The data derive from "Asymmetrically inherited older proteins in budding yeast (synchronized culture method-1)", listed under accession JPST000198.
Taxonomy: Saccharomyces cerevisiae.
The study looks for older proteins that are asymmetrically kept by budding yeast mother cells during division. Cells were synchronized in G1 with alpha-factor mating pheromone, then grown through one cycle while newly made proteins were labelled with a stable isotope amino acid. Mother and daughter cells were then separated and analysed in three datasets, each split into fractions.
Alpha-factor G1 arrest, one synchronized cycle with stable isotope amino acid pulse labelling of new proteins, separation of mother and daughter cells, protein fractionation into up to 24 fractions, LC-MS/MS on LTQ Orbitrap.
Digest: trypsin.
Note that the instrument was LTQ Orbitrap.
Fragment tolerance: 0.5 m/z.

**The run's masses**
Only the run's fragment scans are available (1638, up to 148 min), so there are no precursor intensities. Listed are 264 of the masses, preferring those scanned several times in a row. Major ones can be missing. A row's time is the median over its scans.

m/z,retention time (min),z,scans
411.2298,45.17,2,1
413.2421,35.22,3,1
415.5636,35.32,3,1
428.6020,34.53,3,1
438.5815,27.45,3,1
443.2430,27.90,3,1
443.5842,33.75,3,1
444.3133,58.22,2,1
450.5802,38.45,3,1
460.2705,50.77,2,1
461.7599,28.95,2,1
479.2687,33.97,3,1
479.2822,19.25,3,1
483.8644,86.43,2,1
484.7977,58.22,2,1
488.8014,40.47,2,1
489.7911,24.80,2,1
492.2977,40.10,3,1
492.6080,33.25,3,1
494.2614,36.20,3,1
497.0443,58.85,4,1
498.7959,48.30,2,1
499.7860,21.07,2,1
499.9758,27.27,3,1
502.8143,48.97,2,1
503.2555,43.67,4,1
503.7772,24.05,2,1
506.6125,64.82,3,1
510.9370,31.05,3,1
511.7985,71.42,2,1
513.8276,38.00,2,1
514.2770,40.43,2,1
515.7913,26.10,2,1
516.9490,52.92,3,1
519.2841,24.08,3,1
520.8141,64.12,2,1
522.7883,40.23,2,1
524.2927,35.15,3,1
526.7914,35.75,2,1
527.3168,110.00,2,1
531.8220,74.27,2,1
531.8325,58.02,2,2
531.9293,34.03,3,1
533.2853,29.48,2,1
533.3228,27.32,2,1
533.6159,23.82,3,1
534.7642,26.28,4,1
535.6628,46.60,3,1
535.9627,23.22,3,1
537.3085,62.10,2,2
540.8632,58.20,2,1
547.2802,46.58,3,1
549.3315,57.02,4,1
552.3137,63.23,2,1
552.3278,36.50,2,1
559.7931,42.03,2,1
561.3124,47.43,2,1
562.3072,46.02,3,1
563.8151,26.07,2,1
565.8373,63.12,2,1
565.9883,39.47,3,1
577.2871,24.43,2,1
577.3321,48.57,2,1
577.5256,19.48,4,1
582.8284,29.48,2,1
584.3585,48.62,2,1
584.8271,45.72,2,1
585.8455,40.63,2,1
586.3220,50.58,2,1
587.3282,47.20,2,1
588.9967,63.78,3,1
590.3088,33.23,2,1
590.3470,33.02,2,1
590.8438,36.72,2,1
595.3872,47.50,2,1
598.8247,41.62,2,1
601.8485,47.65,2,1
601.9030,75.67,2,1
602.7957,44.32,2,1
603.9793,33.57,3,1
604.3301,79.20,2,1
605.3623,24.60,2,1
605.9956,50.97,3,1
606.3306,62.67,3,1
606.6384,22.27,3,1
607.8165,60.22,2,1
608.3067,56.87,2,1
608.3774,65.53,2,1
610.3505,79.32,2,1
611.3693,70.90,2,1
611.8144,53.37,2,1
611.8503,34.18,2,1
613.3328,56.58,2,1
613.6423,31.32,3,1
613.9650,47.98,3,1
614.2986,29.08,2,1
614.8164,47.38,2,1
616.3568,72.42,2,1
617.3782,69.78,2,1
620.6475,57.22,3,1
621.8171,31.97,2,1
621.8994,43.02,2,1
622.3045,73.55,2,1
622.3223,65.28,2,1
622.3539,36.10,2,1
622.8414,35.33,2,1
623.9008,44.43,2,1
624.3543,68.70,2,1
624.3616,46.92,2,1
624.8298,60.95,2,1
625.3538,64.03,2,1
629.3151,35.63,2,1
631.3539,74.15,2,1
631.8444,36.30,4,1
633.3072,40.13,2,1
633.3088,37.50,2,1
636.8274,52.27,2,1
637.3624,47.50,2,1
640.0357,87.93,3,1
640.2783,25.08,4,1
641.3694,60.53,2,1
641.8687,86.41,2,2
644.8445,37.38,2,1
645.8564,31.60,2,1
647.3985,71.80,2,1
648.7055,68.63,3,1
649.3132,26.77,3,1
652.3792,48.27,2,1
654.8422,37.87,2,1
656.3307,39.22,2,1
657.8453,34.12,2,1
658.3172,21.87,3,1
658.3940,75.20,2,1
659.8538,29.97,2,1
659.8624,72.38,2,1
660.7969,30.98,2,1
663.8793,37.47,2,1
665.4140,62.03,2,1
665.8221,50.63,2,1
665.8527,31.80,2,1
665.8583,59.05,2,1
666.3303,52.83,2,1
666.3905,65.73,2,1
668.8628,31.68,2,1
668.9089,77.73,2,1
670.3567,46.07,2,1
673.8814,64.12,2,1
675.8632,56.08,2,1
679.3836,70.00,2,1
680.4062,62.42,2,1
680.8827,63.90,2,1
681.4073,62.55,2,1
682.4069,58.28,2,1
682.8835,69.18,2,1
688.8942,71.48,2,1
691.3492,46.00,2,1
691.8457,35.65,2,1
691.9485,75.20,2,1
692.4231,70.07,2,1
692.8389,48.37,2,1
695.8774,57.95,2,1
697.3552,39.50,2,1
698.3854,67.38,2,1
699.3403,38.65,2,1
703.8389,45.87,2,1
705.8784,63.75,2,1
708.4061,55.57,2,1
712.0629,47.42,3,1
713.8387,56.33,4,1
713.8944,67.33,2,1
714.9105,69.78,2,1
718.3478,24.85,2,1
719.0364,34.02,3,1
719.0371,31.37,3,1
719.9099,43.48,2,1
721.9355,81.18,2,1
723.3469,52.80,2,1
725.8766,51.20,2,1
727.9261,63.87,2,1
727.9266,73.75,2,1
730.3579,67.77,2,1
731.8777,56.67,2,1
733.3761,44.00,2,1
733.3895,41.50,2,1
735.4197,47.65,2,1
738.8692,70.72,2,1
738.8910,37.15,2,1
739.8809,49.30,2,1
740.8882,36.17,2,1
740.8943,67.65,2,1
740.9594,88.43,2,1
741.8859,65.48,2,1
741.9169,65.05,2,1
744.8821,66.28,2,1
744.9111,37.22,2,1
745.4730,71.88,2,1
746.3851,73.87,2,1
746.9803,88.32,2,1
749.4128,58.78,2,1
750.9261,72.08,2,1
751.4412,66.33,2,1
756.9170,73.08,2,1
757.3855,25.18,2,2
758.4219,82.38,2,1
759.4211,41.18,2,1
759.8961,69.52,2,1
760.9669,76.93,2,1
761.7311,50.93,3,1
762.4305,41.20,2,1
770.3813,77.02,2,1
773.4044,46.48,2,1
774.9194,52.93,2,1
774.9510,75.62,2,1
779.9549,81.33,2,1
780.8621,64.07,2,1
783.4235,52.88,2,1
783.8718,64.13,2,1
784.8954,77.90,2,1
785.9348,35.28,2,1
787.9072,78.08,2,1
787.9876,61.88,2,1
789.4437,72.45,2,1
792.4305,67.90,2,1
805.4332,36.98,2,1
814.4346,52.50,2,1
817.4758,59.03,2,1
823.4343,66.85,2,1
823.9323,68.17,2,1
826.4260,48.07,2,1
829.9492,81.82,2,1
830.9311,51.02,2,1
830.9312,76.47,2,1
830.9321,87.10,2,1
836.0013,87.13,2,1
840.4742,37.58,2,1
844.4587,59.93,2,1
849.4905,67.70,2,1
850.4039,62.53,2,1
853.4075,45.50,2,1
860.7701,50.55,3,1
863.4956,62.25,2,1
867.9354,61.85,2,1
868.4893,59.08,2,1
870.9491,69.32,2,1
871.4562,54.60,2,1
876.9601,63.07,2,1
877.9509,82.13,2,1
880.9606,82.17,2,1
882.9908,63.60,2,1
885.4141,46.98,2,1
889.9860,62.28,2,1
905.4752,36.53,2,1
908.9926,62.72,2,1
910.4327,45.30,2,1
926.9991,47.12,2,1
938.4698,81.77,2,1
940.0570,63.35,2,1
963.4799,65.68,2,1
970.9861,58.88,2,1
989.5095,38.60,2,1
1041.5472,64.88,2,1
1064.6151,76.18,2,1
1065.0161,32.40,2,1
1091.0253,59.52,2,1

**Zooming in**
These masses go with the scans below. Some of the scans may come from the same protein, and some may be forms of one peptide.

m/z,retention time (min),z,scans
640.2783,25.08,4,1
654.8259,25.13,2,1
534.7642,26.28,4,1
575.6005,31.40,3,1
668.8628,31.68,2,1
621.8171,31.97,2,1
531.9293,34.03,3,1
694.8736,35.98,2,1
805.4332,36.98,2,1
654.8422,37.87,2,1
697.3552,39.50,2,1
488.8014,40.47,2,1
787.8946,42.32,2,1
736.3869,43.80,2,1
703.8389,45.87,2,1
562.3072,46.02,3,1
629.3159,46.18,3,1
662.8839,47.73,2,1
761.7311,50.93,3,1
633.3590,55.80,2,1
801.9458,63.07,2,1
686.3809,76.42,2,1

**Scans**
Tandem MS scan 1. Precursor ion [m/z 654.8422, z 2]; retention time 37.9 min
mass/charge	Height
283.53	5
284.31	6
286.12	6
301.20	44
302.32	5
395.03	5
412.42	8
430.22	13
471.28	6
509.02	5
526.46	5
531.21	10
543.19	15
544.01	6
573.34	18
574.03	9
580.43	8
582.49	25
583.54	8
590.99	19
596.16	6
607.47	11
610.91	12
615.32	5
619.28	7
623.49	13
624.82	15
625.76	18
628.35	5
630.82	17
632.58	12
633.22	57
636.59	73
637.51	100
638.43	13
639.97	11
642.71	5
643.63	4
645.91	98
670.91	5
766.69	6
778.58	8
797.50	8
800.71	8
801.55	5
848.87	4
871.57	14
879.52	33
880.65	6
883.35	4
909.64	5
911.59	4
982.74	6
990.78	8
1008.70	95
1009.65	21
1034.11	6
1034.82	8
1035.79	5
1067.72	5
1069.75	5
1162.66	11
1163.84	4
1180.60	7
Proposed peptides:
* YHEIWAAYKK (prob. 0.99)
Ion assignments: 580.43 [y5] | 879.52 [y7] | 1008.70 [y8] | 301.20 [b2] | 430.22 [b3] | 543.19 [b4] | 871.57 [b7] | 1162.66 [b9] | 645.91 [precursor-H2O(2+)] | 544.01 [b4 13C] | 880.65 [y7 13C] | 1009.65 [y8 13C] | 1163.84 [b9 13C]

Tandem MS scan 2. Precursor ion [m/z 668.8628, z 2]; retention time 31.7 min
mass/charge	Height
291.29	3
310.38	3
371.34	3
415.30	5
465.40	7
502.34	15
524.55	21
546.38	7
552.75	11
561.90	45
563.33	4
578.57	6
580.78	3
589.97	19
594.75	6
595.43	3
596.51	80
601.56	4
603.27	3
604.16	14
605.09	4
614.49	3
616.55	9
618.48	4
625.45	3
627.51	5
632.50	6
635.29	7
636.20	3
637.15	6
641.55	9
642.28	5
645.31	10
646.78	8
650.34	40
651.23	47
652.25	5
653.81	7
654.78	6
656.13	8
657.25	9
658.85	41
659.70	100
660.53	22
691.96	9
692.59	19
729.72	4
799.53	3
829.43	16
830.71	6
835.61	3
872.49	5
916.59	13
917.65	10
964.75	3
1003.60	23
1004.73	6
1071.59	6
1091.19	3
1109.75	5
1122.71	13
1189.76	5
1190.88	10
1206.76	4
Proposed peptides:
* SASSSSTINHVLK[Label:13C(6)] (prob. 0.99)
Ion assignments: 502.34 [y4] | 616.55 [y5] | 729.72 [y6] | 830.71 [y7] | 546.38 [y10(2+)] | 589.97 [y11(2+)] | 625.45 [y12(2+)] | 835.61 [b9] | 1071.59 [b11] | 659.70 [precursor-H2O(2+)]

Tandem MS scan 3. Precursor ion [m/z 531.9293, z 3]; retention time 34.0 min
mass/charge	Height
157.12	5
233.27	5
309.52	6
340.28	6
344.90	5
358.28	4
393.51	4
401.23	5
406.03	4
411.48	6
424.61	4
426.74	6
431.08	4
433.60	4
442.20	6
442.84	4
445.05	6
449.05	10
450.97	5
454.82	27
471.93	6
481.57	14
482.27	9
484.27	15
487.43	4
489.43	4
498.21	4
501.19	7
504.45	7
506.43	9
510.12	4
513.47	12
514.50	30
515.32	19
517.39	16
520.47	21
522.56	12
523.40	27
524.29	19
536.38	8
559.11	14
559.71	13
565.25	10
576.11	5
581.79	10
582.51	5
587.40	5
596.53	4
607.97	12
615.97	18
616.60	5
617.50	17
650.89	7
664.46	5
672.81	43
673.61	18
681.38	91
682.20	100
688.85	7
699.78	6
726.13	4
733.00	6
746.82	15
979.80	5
Proposed peptides:
* TMMNHQYASHVLR[Label:13C(6)] (prob. 0.99)
Ion assignments: 617.50 [y5] | 344.90 [y6(2+)] | 559.11 [y9(2+)] | 615.97 [y10(2+)] | 681.38 [y11(2+)] | 454.82 [y11(3+)] | 746.82 [y12(2+)] | 233.27 [b2] | 489.43 [b8(2+)] | 650.89 [b11(2+)] | 672.81 [y11-H2O(2+) or y11-NH3(2+)]

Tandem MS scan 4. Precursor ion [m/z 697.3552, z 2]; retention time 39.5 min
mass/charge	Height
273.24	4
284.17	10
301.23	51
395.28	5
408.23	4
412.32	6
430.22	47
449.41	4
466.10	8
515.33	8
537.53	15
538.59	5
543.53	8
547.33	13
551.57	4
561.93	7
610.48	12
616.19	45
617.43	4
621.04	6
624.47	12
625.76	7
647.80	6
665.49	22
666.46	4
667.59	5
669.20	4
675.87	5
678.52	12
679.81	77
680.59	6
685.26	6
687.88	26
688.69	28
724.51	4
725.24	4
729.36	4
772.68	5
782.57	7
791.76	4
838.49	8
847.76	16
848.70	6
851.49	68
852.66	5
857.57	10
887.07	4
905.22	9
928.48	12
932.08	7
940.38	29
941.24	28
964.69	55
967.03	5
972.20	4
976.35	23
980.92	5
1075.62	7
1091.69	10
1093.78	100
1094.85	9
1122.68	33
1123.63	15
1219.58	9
Proposed peptides:
* YHEIWQAYKR (prob. 0.99)
Ion assignments: 537.53 [y4] | 665.49 [y5] | 851.49 [y6] | 964.69 [y7] | 1093.78 [y8] | 547.33 [y8(2+)] | 616.19 [y9(2+)] | 301.23 [b2] | 430.22 [b3] | 543.53 [b4] | 729.36 [b5] | 857.57 [b6] | 928.48 [b7] | 1091.69 [b8] | 1219.58 [b9] | 610.48 [b9(2+)] | 449.41 [y3-NH3] | 1075.62 [y8-H2O] | 412.32 [b3-H2O] | 273.24 [a2] | 515.33 [a4] | 688.69 [precursor-H2O(2+)] | 538.59 [y4 13C] | 666.46 [y5 13C] | 852.66 [y6 13C] | 1094.85 [y8 13C]

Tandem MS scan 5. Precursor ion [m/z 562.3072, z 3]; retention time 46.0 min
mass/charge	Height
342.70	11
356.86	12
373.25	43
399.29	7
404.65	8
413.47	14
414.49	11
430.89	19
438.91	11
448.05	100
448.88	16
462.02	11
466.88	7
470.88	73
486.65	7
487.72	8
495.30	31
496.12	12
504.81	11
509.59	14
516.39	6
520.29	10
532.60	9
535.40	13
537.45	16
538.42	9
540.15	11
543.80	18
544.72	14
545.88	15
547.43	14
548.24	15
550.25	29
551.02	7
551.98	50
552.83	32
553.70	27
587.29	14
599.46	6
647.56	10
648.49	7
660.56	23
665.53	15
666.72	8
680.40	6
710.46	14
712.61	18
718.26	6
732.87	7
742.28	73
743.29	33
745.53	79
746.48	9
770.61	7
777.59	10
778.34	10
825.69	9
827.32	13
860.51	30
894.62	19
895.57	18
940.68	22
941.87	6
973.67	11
Proposed peptides:
* KKNDLILDPINC[Carbamidomethyl]NK (prob. 0.99)
Ion assignments: 535.40 [y4] | 745.53 [y6] | 373.25 [y6(2+)] | 860.51 [y7] | 430.89 [y7(2+)] | 973.67 [y8] | 487.72 [y8(2+)] | 543.80 [y9(2+)] | 599.46 [b5] | 712.61 [b6] | 356.86 [b6(2+)] | 825.69 [b7] | 413.47 [b7(2+)] | 940.68 [b8] | 470.88 [b8(2+)] | 746.48 [y6 13C] | 941.87 [b8 13C]

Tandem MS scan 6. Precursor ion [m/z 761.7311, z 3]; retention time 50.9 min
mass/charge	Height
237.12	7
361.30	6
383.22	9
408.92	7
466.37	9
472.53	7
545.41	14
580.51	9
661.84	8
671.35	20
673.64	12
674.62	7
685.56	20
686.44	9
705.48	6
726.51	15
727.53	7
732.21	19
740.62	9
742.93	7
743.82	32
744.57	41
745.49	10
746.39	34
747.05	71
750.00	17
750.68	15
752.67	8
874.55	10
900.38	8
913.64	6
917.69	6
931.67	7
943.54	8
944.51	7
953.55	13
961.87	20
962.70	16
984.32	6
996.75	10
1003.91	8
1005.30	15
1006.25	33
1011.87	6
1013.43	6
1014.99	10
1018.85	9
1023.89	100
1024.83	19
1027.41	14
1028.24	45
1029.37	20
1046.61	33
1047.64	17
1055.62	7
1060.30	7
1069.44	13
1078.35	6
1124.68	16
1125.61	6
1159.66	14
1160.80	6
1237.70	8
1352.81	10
Proposed peptides:
* RQFIQSNSYIDDNNKVTLK (prob. 0.99)
Ion assignments: 361.30 [y3] | 408.92 [y7(2+)] | 931.67 [y8] | 466.37 [y8(2+)] | 1046.61 [y9] | 1159.66 [y10] | 661.84 [y11(2+)] | 705.48 [y12(2+)] | 545.41 [b4] | 673.64 [b5] | 874.55 [b7] | 1124.68 [b9] | 1237.70 [b10] | 1352.81 [b11] | 1069.44 [b18(2+)] | 685.56 [y6-NH3] | 913.64 [y8-H2O] | 917.69 [y16-H2O(2+)] | 943.54 [b8-H2O] | 1060.30 [b18-H2O(2+)] | 580.51 [y10(2+) or y15(3+)] | 674.62 [b5 13C] | 686.44 [y6-NH3 13C] | 1047.64 [y9 13C] | 1125.61 [b9 13C] | 1160.80 [y10 13C]

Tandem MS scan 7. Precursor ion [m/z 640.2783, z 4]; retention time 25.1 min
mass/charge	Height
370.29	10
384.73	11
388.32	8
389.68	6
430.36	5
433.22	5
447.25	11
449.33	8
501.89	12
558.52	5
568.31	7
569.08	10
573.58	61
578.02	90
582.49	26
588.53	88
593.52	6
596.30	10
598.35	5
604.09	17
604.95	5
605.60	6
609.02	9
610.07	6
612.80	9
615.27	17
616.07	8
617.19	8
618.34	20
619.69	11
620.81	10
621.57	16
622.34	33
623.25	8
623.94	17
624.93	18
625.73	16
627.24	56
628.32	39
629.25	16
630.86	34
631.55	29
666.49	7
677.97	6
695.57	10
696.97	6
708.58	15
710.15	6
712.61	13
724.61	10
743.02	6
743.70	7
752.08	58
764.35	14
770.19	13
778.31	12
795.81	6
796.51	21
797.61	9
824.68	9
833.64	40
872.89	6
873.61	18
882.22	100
Proposed peptides:
* SYHSSAYPYSSSHTYNNYHHR (prob. 0.99)
Ion assignments: 449.33 [y3] | 708.58 [y11(2+)] | 752.08 [y12(2+)] | 833.64 [y13(2+)] | 882.22 [y14(2+)] | 588.53 [y14(3+)] | 695.57 [y17(3+)] | 724.61 [y18(3+)] | 388.32 [b3] | 796.51 [b7] | 573.58 [b15(3+)] | 615.27 [b6-H2O] | 447.25 [b8(2+) or a4] | 778.31 [b14(2+) or b7-H2O] | 797.61 [b7 13C]

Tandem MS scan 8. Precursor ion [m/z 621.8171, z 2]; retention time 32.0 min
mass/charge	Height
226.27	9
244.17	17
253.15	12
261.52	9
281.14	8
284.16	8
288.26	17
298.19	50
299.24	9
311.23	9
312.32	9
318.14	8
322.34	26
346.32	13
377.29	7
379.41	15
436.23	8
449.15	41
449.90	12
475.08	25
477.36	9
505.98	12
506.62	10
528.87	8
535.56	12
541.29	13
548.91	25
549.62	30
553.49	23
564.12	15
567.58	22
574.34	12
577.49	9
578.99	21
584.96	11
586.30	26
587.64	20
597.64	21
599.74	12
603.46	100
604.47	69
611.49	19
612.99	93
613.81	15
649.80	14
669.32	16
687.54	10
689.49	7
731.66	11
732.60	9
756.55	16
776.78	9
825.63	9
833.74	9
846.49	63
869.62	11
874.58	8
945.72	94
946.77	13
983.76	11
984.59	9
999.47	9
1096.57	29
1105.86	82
Proposed peptides:
* HC[Carbamidomethyl]VNSASLNLK (prob. 0.99)
Ion assignments: 574.34 [y5] | 846.49 [y8] | 945.72 [y9] | 1105.86 [y10] | 553.49 [y10(2+)] | 298.19 [b2] | 669.32 [b6] | 756.55 [b7] | 869.62 [b8] | 1096.57 [b10] | 612.99 [precursor-H2O(2+)] | 946.77 [y9 13C]

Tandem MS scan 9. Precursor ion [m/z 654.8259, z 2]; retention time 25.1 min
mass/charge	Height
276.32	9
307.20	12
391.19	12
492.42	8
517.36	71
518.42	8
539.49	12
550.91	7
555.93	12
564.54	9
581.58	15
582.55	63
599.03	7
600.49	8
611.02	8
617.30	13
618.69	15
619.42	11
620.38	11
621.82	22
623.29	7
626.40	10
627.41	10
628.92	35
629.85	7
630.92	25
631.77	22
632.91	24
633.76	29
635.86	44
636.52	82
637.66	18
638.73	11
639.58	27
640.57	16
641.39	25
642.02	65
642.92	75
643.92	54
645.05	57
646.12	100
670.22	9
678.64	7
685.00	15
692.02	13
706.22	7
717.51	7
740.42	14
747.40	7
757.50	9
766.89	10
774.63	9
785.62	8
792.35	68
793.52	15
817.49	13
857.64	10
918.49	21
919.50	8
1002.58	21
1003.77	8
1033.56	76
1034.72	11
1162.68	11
Proposed peptides:
* FKDTYHPIC[Carbamidomethyl]K (prob. 0.99)
Ion assignments: 307.20 [y2] | 517.36 [y4] | 817.49 [y6] | 918.49 [y7] | 1033.56 [y8] | 581.58 [y9(2+)] | 276.32 [b2] | 391.19 [b3] | 492.42 [b4] | 792.35 [b6] | 1002.58 [b8] | 1162.68 [b9] | 627.41 [a5] | 646.12 [precursor-H2O(2+)] | 518.42 [y4 13C] | 793.52 [b6 13C] | 919.50 [y7 13C] | 1003.77 [b8 13C] | 1034.72 [y8 13C]

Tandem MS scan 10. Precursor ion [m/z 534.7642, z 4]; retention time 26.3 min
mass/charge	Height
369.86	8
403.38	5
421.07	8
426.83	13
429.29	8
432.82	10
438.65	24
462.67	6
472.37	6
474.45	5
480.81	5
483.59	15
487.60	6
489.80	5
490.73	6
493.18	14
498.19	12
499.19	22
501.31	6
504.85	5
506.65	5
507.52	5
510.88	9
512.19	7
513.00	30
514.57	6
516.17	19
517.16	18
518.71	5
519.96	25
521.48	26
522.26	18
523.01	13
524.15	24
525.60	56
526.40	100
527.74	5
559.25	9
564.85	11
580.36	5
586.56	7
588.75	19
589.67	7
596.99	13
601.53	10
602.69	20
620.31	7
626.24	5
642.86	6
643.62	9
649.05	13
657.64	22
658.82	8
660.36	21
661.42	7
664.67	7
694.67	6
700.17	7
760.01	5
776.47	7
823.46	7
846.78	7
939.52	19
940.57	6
Proposed peptides:
* RSNNEHNLPNHYTNLANK (prob. 0.99)
Ion assignments: 559.25 [y5] | 660.36 [y6] | 823.46 [y7] | 642.86 [y11(2+)] | 513.00 [y13(3+)] | 472.37 [b4] | 369.86 [b6(2+)] | 426.83 [b7(2+)] | 588.75 [b10(2+)] | 657.64 [b11(2+)] | 493.18 [b12(3+)] | 564.85 [b14(3+)] | 661.42 [y6 13C]

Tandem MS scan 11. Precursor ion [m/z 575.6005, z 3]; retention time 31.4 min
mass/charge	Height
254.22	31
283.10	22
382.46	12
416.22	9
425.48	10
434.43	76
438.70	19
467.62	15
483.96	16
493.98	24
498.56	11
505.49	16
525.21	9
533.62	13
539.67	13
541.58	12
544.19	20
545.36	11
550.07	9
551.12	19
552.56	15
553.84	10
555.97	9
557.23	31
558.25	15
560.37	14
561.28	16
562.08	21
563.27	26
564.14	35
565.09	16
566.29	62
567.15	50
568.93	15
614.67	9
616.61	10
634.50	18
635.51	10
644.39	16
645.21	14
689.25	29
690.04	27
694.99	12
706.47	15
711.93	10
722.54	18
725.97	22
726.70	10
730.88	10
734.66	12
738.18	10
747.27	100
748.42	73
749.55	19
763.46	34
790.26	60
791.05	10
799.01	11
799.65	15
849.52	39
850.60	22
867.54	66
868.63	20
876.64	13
Proposed peptides:
* SRGTC[Carbamidomethyl]ASEIGHMYQK (prob. 0.99)
Ion assignments: 706.47 [y5] | 763.46 [y6] | 876.64 [y7] | 849.52 [b8] | 425.48 [b8(2+)] | 644.39 [b12(2+)] | 725.97 [b13(2+)] | 790.26 [b14(2+)] | 850.60 [b8 13C]

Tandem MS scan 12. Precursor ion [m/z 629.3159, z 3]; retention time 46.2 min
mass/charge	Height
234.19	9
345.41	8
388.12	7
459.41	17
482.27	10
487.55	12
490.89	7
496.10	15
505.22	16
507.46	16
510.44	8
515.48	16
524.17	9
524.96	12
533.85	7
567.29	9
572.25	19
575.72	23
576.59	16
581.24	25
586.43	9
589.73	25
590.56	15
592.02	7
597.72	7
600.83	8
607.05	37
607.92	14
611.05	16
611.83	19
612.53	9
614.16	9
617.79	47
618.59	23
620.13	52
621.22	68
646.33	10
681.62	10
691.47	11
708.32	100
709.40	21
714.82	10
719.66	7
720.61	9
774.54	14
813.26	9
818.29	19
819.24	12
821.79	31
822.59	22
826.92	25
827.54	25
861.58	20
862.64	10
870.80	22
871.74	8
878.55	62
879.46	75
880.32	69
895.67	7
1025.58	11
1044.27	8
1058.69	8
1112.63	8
Proposed peptides:
* KDSKPAFSFGISNGSESK (prob. 0.99)
Ion assignments: 234.19 [y2] | 507.46 [y5] | 621.22 [y6] | 708.32 [y7] | 878.55 [y9] | 1025.58 [y10] | 1112.63 [y11] | 714.82 [y14(2+)] | 879.46 [y17(2+)] | 459.41 [b4] | 774.54 [b7] | 861.58 [b8] | 505.22 [b9(2+)] | 826.92 [b16(2+)] | 691.47 [y7-NH3] | 496.10 [b9-H2O(2+)] | 681.62 [b13-H2O(2+)] | 821.79 [y16(2+) or y8] | 870.80 [b17(2+) or y17-H2O(2+)] | 709.40 [y7 13C] | 862.64 [b8 13C]

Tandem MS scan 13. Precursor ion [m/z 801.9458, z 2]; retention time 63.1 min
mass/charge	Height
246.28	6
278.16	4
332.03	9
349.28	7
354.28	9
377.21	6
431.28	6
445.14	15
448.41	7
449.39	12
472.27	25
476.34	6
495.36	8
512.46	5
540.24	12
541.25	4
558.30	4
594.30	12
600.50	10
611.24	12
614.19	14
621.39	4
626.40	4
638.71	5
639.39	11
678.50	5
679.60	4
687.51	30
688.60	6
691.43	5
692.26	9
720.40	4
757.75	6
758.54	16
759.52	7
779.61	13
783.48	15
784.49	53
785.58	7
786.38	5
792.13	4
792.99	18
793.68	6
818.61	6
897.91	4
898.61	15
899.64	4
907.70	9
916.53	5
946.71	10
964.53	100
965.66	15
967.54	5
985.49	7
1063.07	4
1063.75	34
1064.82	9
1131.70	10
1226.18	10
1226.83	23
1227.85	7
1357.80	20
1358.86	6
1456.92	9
Proposed peptides: no peptide assigned

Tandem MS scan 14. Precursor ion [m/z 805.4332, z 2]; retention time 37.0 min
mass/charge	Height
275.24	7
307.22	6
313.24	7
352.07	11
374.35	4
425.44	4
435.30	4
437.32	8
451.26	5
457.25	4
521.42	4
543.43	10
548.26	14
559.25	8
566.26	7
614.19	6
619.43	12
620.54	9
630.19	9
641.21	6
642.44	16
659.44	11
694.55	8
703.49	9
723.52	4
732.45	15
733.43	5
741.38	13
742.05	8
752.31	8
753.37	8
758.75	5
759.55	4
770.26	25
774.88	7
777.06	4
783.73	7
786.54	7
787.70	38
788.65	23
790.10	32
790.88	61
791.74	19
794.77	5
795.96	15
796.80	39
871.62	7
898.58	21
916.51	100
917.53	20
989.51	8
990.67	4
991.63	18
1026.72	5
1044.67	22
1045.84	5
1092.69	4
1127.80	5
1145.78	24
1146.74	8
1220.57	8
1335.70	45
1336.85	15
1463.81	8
Proposed peptides:
* FGFITKPAETQDKK (prob. 0.99)
Ion assignments: 275.24 [y2] | 619.43 [y5] | 916.51 [y8] | 1044.67 [y9] | 1145.78 [y10] | 630.19 [y11(2+)] | 703.49 [y12(2+)] | 566.26 [b5] | 694.55 [b6] | 991.63 [b9] | 1092.69 [b10] | 1220.57 [b11] | 1335.70 [b12] | 1463.81 [b13] | 898.58 [y8-H2O] | 1026.72 [y9-H2O] | 1127.80 [y10-H2O] | 548.26 [b5-H2O] | 437.32 [a4] | 796.80 [precursor-H2O(2+)] | 917.53 [y8 13C] | 1045.84 [y9 13C] | 1146.74 [y10 13C] | 1336.85 [b12 13C]

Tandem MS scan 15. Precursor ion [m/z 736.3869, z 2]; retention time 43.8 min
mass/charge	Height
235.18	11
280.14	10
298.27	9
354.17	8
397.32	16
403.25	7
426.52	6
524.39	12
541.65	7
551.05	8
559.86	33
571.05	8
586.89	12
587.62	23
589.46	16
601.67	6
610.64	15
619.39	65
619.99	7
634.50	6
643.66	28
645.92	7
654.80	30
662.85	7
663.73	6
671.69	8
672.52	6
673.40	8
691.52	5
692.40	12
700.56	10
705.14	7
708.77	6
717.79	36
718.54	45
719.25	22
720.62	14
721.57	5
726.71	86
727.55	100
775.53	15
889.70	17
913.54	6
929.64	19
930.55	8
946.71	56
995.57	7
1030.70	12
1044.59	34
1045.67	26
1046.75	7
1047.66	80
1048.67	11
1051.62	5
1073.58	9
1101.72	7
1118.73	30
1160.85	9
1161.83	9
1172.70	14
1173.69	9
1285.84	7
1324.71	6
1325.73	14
Proposed peptides:
* SPLKDQQYLSYK at M+2 (prob. 0.98)
Ion assignments: 397.32 [y3] | 673.40 [y5] | 929.64 [y7] | 1044.59 [y8] | 1172.70 [y9] | 586.89 [y9(2+)] | 1285.84 [y10] | 643.66 [y10(2+)] | 298.27 [b3] | 426.52 [b4] | 1073.58 [b9] | 1160.85 [b10] | 634.50 [y10-H2O(2+)] | 280.14 [b3-H2O] | 524.39 [b5-NH3] | 726.71 [precursor-H2O(2+)] | 930.55 [y7 13C] | 1045.67 [y8 13C] | 1173.69 [y9 13C]

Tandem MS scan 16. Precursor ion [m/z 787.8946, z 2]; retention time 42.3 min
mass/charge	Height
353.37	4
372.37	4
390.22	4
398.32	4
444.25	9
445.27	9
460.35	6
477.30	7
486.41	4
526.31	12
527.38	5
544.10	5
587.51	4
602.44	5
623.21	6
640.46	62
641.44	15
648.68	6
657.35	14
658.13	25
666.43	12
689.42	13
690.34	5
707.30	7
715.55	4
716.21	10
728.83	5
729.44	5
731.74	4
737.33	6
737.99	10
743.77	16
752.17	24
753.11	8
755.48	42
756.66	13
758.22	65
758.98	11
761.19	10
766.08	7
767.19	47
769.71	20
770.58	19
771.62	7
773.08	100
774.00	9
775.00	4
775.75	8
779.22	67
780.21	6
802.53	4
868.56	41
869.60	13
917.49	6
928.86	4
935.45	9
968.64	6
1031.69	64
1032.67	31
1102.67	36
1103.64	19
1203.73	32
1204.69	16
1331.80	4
Proposed peptides:
* SGVQTAYIDYSSKR (prob. 0.99)
Ion assignments: 390.22 [y3] | 477.30 [y4] | 640.46 [y5] | 755.48 [y6] | 868.56 [y7] | 1031.69 [y8] | 1102.67 [y9] | 1203.73 [y10] | 602.44 [y10(2+)] | 1331.80 [y11] | 666.43 [y11(2+)] | 716.21 [y12(2+)] | 935.45 [b9] | 460.35 [y4-NH3] | 526.31 [b6-H2O] | 689.42 [b7-H2O] | 802.53 [b8-H2O] | 917.49 [b9-H2O] | 779.22 [precursor-H2O(2+)] | 641.44 [y5 13C] | 756.66 [y6 13C] | 869.60 [y7 13C] | 1032.67 [y8 13C] | 1103.64 [y9 13C] | 1204.69 [y10 13C]

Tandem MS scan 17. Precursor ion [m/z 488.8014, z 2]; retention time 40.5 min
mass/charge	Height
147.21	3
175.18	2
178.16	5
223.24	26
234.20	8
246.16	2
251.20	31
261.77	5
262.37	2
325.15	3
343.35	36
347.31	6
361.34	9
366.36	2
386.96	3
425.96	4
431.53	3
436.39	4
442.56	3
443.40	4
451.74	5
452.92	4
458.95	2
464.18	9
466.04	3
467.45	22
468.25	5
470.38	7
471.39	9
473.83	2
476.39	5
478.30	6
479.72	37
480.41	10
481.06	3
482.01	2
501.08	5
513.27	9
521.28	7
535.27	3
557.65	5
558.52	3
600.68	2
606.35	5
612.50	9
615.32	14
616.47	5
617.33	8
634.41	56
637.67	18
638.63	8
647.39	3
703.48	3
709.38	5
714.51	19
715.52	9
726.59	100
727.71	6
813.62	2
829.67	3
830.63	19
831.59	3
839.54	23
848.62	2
Proposed peptides:
* HINVGIPVK (prob. 0.99)
Ion assignments: 147.21 [y1] | 246.16 [y2] | 343.35 [y3] | 513.27 [y5] | 612.50 [y6] | 726.59 [y7] | 839.54 [y8] | 251.20 [b2] | 464.18 [b4] | 521.28 [b5] | 634.41 [b6] | 830.63 [b8] | 347.31 [b3-H2O] | 617.33 [b6-NH3] | 714.51 [b7-NH3] | 813.62 [b8-NH3] | 223.24 [a2] | 479.72 [precursor-H2O(2+)] | 715.52 [b7-NH3 13C] | 727.71 [y7 13C] | 831.59 [b8 13C]

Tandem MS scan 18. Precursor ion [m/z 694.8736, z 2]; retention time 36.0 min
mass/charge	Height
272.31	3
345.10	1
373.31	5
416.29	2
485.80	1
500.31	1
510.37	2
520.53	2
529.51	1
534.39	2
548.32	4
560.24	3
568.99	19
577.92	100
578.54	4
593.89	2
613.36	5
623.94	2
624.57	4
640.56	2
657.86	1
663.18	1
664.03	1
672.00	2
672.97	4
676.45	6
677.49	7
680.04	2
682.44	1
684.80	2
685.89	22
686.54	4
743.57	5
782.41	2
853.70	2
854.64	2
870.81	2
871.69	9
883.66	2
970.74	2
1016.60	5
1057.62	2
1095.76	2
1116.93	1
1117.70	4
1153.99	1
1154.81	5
Proposed peptides:
* YAPSVQLNHTPR[Label:13C(6)] (prob. 0.99)
Ion assignments: 743.57 [y6] | 871.69 [y7] | 1057.62 [y9] | 1154.81 [y10] | 577.92 [y10(2+)] | 568.99 [y10-H2O(2+)] | 685.89 [precursor-H2O(2+)]

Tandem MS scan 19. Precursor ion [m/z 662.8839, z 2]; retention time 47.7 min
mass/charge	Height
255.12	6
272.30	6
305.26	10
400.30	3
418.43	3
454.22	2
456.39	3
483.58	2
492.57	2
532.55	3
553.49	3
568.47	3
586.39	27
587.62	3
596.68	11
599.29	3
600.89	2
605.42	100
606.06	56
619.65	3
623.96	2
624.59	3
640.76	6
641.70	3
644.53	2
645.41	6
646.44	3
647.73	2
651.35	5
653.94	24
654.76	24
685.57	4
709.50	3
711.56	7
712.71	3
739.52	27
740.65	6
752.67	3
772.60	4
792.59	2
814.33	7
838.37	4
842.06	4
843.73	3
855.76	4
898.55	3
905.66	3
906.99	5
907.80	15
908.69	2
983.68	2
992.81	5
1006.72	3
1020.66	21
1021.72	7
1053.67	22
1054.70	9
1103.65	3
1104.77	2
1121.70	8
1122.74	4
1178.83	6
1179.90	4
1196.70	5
Proposed peptides:
* DRPIASVPAITGK (prob. 0.99)
Ion assignments: 305.26 [y3] | 418.43 [y4] | 586.39 [y6] | 685.57 [y7] | 772.60 [y8] | 843.73 [y9] | 1053.67 [y11] | 605.42 [y12(2+)] | 272.30 [b2] | 553.49 [b5] | 739.52 [b7] | 1020.66 [b10] | 1121.70 [b11] | 1178.83 [b12] | 400.30 [y4-H2O] | 568.47 [y6-H2O] | 596.68 [y12-H2O(2+)] | 255.12 [b2-NH3] | 1103.65 [b11-H2O] | 653.94 [precursor-H2O(2+)] | 740.65 [b7 13C] | 1021.72 [b10 13C] | 1054.70 [y11 13C] | 1122.74 [b11 13C] | 1179.90 [b12 13C]

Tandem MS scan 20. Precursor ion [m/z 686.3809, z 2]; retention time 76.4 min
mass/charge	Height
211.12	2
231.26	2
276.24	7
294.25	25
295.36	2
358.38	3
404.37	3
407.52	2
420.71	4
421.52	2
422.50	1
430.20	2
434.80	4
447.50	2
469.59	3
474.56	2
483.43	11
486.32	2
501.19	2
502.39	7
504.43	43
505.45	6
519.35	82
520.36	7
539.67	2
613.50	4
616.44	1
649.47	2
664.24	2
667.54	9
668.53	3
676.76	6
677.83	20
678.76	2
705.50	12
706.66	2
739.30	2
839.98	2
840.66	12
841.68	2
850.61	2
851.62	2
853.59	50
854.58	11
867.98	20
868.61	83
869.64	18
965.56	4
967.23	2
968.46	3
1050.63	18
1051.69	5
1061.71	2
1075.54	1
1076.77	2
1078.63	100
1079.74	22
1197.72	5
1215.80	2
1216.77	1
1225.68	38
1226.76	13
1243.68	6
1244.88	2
Proposed peptides: unknown

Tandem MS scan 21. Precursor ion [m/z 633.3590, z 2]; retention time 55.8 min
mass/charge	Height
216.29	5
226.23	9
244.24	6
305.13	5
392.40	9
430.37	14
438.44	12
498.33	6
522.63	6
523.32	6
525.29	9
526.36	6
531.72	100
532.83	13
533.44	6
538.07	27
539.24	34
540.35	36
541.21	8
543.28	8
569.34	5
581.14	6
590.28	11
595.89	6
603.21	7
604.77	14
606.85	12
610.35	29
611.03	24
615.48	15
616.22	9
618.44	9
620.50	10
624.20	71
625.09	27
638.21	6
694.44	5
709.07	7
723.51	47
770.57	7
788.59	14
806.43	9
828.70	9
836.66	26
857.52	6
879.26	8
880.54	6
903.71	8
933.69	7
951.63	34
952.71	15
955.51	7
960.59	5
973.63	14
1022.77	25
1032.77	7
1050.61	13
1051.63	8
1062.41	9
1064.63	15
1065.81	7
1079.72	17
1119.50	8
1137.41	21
Proposed peptides:
* SVQDILATYKK (prob. 0.99)
Ion assignments: 438.44 [y3] | 539.24 [y4] | 610.35 [y5] | 723.51 [y6] | 836.66 [y7] | 951.63 [y8] | 1079.72 [y9] | 540.35 [y9(2+)] | 590.28 [y10(2+)] | 430.37 [b4] | 543.28 [b5] | 828.70 [b8] | 1119.50 [b10] | 933.69 [y8-H2O] | 525.29 [b5-H2O] | 973.63 [b9-H2O] | 624.20 [precursor-H2O(2+)] | 952.71 [y8 13C]

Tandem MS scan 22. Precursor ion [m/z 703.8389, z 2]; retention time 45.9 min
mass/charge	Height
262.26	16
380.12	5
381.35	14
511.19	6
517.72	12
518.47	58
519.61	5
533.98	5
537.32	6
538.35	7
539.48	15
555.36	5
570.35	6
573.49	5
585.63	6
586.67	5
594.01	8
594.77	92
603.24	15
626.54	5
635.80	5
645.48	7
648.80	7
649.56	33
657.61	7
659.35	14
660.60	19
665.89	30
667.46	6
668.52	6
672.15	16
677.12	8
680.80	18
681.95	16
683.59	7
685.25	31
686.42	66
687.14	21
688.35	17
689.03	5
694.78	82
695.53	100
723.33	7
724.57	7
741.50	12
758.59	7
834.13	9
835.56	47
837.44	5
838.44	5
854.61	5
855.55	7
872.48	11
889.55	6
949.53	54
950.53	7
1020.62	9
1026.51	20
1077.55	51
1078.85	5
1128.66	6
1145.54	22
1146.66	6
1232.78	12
Proposed peptides:
* SNQGANWMHLSR[Label:13C(6)] (prob. 0.99)
Ion assignments: 381.35 [y3] | 518.47 [y4] | 649.56 [y5] | 835.56 [y6] | 949.53 [y7] | 1020.62 [y8] | 1077.55 [y9] | 539.48 [y9(2+)] | 603.24 [y10(2+)] | 660.60 [y11(2+)] | 889.55 [b8] | 1026.51 [b9] | 555.36 [b6-NH3] | 872.48 [b8-NH3] | 694.78 [precursor-H2O(2+)] | 519.61 [y4 13C] | 950.53 [y7 13C]

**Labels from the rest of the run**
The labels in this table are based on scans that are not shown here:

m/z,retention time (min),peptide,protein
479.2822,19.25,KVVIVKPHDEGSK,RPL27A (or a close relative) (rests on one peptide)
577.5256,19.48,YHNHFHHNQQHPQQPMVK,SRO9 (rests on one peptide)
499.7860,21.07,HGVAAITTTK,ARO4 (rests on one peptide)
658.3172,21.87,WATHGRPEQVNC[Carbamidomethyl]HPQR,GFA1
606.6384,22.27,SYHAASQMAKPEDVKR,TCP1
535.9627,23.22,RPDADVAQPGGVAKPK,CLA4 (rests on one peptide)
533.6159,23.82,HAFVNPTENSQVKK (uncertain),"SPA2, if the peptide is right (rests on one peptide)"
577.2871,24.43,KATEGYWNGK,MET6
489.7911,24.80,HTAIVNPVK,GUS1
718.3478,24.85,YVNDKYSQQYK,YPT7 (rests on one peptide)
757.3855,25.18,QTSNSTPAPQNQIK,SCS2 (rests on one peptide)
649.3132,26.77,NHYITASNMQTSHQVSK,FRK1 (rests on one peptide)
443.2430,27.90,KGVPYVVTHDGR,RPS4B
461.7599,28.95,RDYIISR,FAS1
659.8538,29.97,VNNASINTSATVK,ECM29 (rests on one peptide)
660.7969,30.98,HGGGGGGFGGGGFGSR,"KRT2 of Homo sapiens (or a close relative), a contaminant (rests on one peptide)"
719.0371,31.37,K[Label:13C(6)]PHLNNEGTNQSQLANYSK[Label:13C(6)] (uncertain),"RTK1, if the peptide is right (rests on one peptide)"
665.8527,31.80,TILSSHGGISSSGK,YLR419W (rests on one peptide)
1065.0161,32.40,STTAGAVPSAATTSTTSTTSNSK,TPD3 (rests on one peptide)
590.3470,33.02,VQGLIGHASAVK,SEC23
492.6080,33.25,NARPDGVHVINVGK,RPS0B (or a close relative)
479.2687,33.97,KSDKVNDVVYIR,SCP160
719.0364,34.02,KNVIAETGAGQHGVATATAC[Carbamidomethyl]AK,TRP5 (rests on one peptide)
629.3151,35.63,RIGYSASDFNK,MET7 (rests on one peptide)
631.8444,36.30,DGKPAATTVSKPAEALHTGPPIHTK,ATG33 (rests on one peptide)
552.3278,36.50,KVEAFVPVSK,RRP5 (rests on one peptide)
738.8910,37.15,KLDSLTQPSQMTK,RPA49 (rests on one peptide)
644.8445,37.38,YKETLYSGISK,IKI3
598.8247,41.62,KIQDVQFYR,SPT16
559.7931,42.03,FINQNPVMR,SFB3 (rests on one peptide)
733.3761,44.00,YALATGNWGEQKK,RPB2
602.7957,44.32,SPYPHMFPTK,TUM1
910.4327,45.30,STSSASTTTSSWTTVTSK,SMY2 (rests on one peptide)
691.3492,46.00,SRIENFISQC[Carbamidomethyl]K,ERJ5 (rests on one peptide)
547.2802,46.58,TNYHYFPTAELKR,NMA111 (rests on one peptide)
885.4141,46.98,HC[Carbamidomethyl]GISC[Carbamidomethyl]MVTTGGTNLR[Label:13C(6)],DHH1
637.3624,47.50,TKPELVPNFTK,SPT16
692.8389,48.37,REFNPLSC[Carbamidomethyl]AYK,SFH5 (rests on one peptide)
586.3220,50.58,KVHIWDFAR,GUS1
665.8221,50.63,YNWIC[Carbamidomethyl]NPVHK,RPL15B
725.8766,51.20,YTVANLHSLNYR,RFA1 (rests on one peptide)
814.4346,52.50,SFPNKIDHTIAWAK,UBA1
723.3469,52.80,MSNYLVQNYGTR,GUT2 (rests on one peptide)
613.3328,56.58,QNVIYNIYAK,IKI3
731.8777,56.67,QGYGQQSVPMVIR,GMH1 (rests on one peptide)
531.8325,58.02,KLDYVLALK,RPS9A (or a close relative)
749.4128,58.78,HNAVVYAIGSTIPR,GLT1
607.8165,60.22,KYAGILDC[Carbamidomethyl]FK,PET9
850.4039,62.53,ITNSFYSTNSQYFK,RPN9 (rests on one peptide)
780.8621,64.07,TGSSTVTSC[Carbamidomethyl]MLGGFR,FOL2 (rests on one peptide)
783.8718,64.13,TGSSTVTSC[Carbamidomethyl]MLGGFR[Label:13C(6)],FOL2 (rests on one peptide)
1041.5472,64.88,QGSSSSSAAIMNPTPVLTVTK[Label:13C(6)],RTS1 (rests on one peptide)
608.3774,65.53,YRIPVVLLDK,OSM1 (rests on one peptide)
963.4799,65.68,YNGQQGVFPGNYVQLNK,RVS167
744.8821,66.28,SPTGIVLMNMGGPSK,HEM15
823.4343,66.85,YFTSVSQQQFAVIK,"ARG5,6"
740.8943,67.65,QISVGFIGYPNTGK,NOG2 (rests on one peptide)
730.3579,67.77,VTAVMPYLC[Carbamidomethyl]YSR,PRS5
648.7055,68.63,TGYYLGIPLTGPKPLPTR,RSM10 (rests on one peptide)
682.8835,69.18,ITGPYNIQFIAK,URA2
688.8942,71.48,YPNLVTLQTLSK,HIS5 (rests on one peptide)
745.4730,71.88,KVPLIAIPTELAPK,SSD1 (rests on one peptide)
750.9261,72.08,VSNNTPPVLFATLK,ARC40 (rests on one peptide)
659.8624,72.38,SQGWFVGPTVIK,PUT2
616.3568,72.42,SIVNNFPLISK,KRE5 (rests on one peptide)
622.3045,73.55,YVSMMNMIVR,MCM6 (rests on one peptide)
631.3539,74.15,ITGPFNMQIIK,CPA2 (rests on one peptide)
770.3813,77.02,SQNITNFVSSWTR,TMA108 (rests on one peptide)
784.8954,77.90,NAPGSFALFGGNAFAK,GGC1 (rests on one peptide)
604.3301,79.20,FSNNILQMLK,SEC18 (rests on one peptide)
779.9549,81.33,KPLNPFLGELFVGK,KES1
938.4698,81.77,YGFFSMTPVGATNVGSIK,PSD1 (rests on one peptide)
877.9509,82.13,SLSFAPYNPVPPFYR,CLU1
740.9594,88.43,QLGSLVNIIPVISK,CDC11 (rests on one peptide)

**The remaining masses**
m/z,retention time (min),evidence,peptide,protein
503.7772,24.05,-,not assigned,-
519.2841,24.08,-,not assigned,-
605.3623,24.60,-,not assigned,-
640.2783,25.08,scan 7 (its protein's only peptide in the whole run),SYHSSAYPYSSSHTYNNYHHR,LGE1 (rests on one peptide)
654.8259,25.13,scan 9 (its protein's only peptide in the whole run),FKDTYHPIC[Carbamidomethyl]K,LAP2 (rests on one peptide)
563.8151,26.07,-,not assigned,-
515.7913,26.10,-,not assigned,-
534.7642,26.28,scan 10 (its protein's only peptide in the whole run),RSNNEHNLPNHYTNLANK,YCK3 (rests on one peptide)
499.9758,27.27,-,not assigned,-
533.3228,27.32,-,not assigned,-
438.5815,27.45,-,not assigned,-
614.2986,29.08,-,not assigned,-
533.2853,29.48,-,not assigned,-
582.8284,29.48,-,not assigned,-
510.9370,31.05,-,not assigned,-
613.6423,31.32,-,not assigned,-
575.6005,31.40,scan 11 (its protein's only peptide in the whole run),SRGTC[Carbamidomethyl]ASEIGHMYQK,MNN11 (rests on one peptide)
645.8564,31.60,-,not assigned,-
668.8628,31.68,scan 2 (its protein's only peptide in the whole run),SASSSSTINHVLK[Label:13C(6)],CRN1 (rests on one peptide)
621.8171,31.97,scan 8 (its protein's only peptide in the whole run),HC[Carbamidomethyl]VNSASLNLK,MXR2 (rests on one peptide)
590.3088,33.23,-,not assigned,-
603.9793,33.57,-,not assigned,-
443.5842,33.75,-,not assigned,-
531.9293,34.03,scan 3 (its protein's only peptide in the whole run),TMMNHQYASHVLR[Label:13C(6)],NOP9 (rests on one peptide)
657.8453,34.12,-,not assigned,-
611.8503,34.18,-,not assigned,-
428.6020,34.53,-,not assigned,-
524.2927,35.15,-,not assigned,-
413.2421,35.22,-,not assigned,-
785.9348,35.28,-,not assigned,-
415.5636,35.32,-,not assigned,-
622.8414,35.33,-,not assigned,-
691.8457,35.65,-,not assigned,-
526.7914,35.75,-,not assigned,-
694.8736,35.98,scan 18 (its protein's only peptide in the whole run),YAPSVQLNHTPR[Label:13C(6)],RPD3 (rests on one peptide)
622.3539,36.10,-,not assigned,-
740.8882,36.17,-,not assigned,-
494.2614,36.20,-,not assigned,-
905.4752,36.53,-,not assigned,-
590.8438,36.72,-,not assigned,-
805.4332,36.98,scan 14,FGFITKPAETQDKK,XRN1
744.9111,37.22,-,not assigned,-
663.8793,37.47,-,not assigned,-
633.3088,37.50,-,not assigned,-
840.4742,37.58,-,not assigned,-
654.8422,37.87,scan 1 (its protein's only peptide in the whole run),YHEIWAAYKK,RNR4 (rests on one peptide)
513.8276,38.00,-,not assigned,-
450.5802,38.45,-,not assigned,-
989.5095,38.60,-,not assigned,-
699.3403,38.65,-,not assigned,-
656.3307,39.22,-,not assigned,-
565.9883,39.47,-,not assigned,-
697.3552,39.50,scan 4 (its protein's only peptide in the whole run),YHEIWQAYKR,RNR2 (rests on one peptide)
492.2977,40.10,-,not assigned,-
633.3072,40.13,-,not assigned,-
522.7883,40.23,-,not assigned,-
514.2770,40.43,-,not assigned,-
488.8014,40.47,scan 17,HINVGIPVK,XRN1
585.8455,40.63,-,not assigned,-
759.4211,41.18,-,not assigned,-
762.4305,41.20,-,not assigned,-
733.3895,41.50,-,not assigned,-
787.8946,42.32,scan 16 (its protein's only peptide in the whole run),SGVQTAYIDYSSKR,RRP40 (rests on one peptide)
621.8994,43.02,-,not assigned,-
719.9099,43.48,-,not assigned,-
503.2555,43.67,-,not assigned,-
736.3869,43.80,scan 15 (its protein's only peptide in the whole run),SPLKDQQYLSYK at M+2,CPR7 (rests on one peptide)
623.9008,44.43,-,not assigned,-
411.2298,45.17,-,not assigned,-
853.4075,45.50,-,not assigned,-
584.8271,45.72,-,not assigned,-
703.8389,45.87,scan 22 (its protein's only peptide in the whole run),SNQGANWMHLSR[Label:13C(6)],RIO2 (rests on one peptide)
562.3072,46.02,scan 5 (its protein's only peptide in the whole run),KKNDLILDPINC[Carbamidomethyl]NK,GCD1 (rests on one peptide)
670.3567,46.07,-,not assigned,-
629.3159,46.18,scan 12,KDSKPAFSFGISNGSESK,NUP2
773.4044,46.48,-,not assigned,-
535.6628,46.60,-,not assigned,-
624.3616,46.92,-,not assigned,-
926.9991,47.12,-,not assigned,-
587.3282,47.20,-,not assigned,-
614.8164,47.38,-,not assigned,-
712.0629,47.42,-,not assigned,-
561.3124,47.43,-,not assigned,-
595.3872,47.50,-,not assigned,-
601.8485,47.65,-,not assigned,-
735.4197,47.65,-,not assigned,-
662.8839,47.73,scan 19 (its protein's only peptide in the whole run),DRPIASVPAITGK,CNA1 (rests on one peptide)
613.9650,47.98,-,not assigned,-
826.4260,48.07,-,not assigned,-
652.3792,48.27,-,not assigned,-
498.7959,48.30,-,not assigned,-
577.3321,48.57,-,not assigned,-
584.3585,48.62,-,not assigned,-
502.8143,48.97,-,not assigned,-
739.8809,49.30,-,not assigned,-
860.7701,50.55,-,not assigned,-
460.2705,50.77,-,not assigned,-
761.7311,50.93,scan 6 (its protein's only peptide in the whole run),RQFIQSNSYIDDNNKVTLK,YOL057W (rests on one peptide)
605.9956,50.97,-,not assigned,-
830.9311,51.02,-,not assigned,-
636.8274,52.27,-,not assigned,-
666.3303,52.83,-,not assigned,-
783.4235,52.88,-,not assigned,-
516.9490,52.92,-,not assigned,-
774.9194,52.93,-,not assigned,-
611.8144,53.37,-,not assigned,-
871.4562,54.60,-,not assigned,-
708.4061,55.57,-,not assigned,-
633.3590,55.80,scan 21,SVQDILATYKK,SEC24
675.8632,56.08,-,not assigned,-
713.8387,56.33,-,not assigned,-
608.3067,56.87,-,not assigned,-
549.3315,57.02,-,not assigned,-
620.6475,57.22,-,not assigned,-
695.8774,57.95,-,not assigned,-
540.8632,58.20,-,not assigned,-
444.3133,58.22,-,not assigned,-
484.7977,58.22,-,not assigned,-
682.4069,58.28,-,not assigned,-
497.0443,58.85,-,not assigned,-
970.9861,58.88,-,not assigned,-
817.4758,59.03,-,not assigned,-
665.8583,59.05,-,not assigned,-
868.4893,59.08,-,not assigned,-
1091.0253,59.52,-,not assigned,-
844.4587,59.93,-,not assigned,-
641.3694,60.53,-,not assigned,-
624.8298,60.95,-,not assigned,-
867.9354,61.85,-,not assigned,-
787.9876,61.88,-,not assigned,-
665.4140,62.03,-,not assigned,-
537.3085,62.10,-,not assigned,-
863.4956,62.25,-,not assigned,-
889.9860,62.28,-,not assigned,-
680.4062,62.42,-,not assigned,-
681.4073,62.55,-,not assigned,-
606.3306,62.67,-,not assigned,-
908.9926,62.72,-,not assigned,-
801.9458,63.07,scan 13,not assigned,-
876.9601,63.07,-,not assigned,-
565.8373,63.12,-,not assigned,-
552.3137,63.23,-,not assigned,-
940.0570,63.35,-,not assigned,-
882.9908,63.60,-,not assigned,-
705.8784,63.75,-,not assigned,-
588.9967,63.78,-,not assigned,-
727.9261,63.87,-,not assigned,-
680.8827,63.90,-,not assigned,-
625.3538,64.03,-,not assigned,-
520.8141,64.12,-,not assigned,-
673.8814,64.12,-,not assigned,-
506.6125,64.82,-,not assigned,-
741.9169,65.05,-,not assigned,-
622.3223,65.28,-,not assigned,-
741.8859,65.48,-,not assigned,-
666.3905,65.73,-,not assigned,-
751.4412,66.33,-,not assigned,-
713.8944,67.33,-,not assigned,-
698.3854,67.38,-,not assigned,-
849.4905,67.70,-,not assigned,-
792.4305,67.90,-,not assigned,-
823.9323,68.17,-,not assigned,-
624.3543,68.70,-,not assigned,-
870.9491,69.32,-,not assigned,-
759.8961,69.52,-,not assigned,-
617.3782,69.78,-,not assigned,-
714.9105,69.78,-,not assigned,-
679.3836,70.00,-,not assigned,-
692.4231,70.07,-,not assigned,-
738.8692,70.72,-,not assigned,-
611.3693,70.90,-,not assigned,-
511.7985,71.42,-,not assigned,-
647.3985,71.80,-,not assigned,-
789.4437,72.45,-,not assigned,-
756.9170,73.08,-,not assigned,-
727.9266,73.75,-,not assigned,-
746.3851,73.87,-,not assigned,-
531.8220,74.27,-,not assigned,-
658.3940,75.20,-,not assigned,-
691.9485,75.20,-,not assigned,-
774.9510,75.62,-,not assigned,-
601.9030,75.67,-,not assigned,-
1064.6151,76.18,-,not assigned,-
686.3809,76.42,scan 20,not assigned,-
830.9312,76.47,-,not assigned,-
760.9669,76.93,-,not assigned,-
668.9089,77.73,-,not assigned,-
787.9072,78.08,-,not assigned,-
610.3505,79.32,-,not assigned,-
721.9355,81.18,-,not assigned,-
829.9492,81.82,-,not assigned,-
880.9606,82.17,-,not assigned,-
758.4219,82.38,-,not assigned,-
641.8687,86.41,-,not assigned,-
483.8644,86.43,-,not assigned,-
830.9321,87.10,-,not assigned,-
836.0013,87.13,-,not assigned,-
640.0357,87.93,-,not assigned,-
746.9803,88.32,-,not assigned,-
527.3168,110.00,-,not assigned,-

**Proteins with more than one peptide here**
- Scans 14 and 17: 2 peptides of 5'-3' exoribonuclease 1 (XRN1, P22147). These scans cover residues 827-840 and 1014-1022 of its 1528 residues.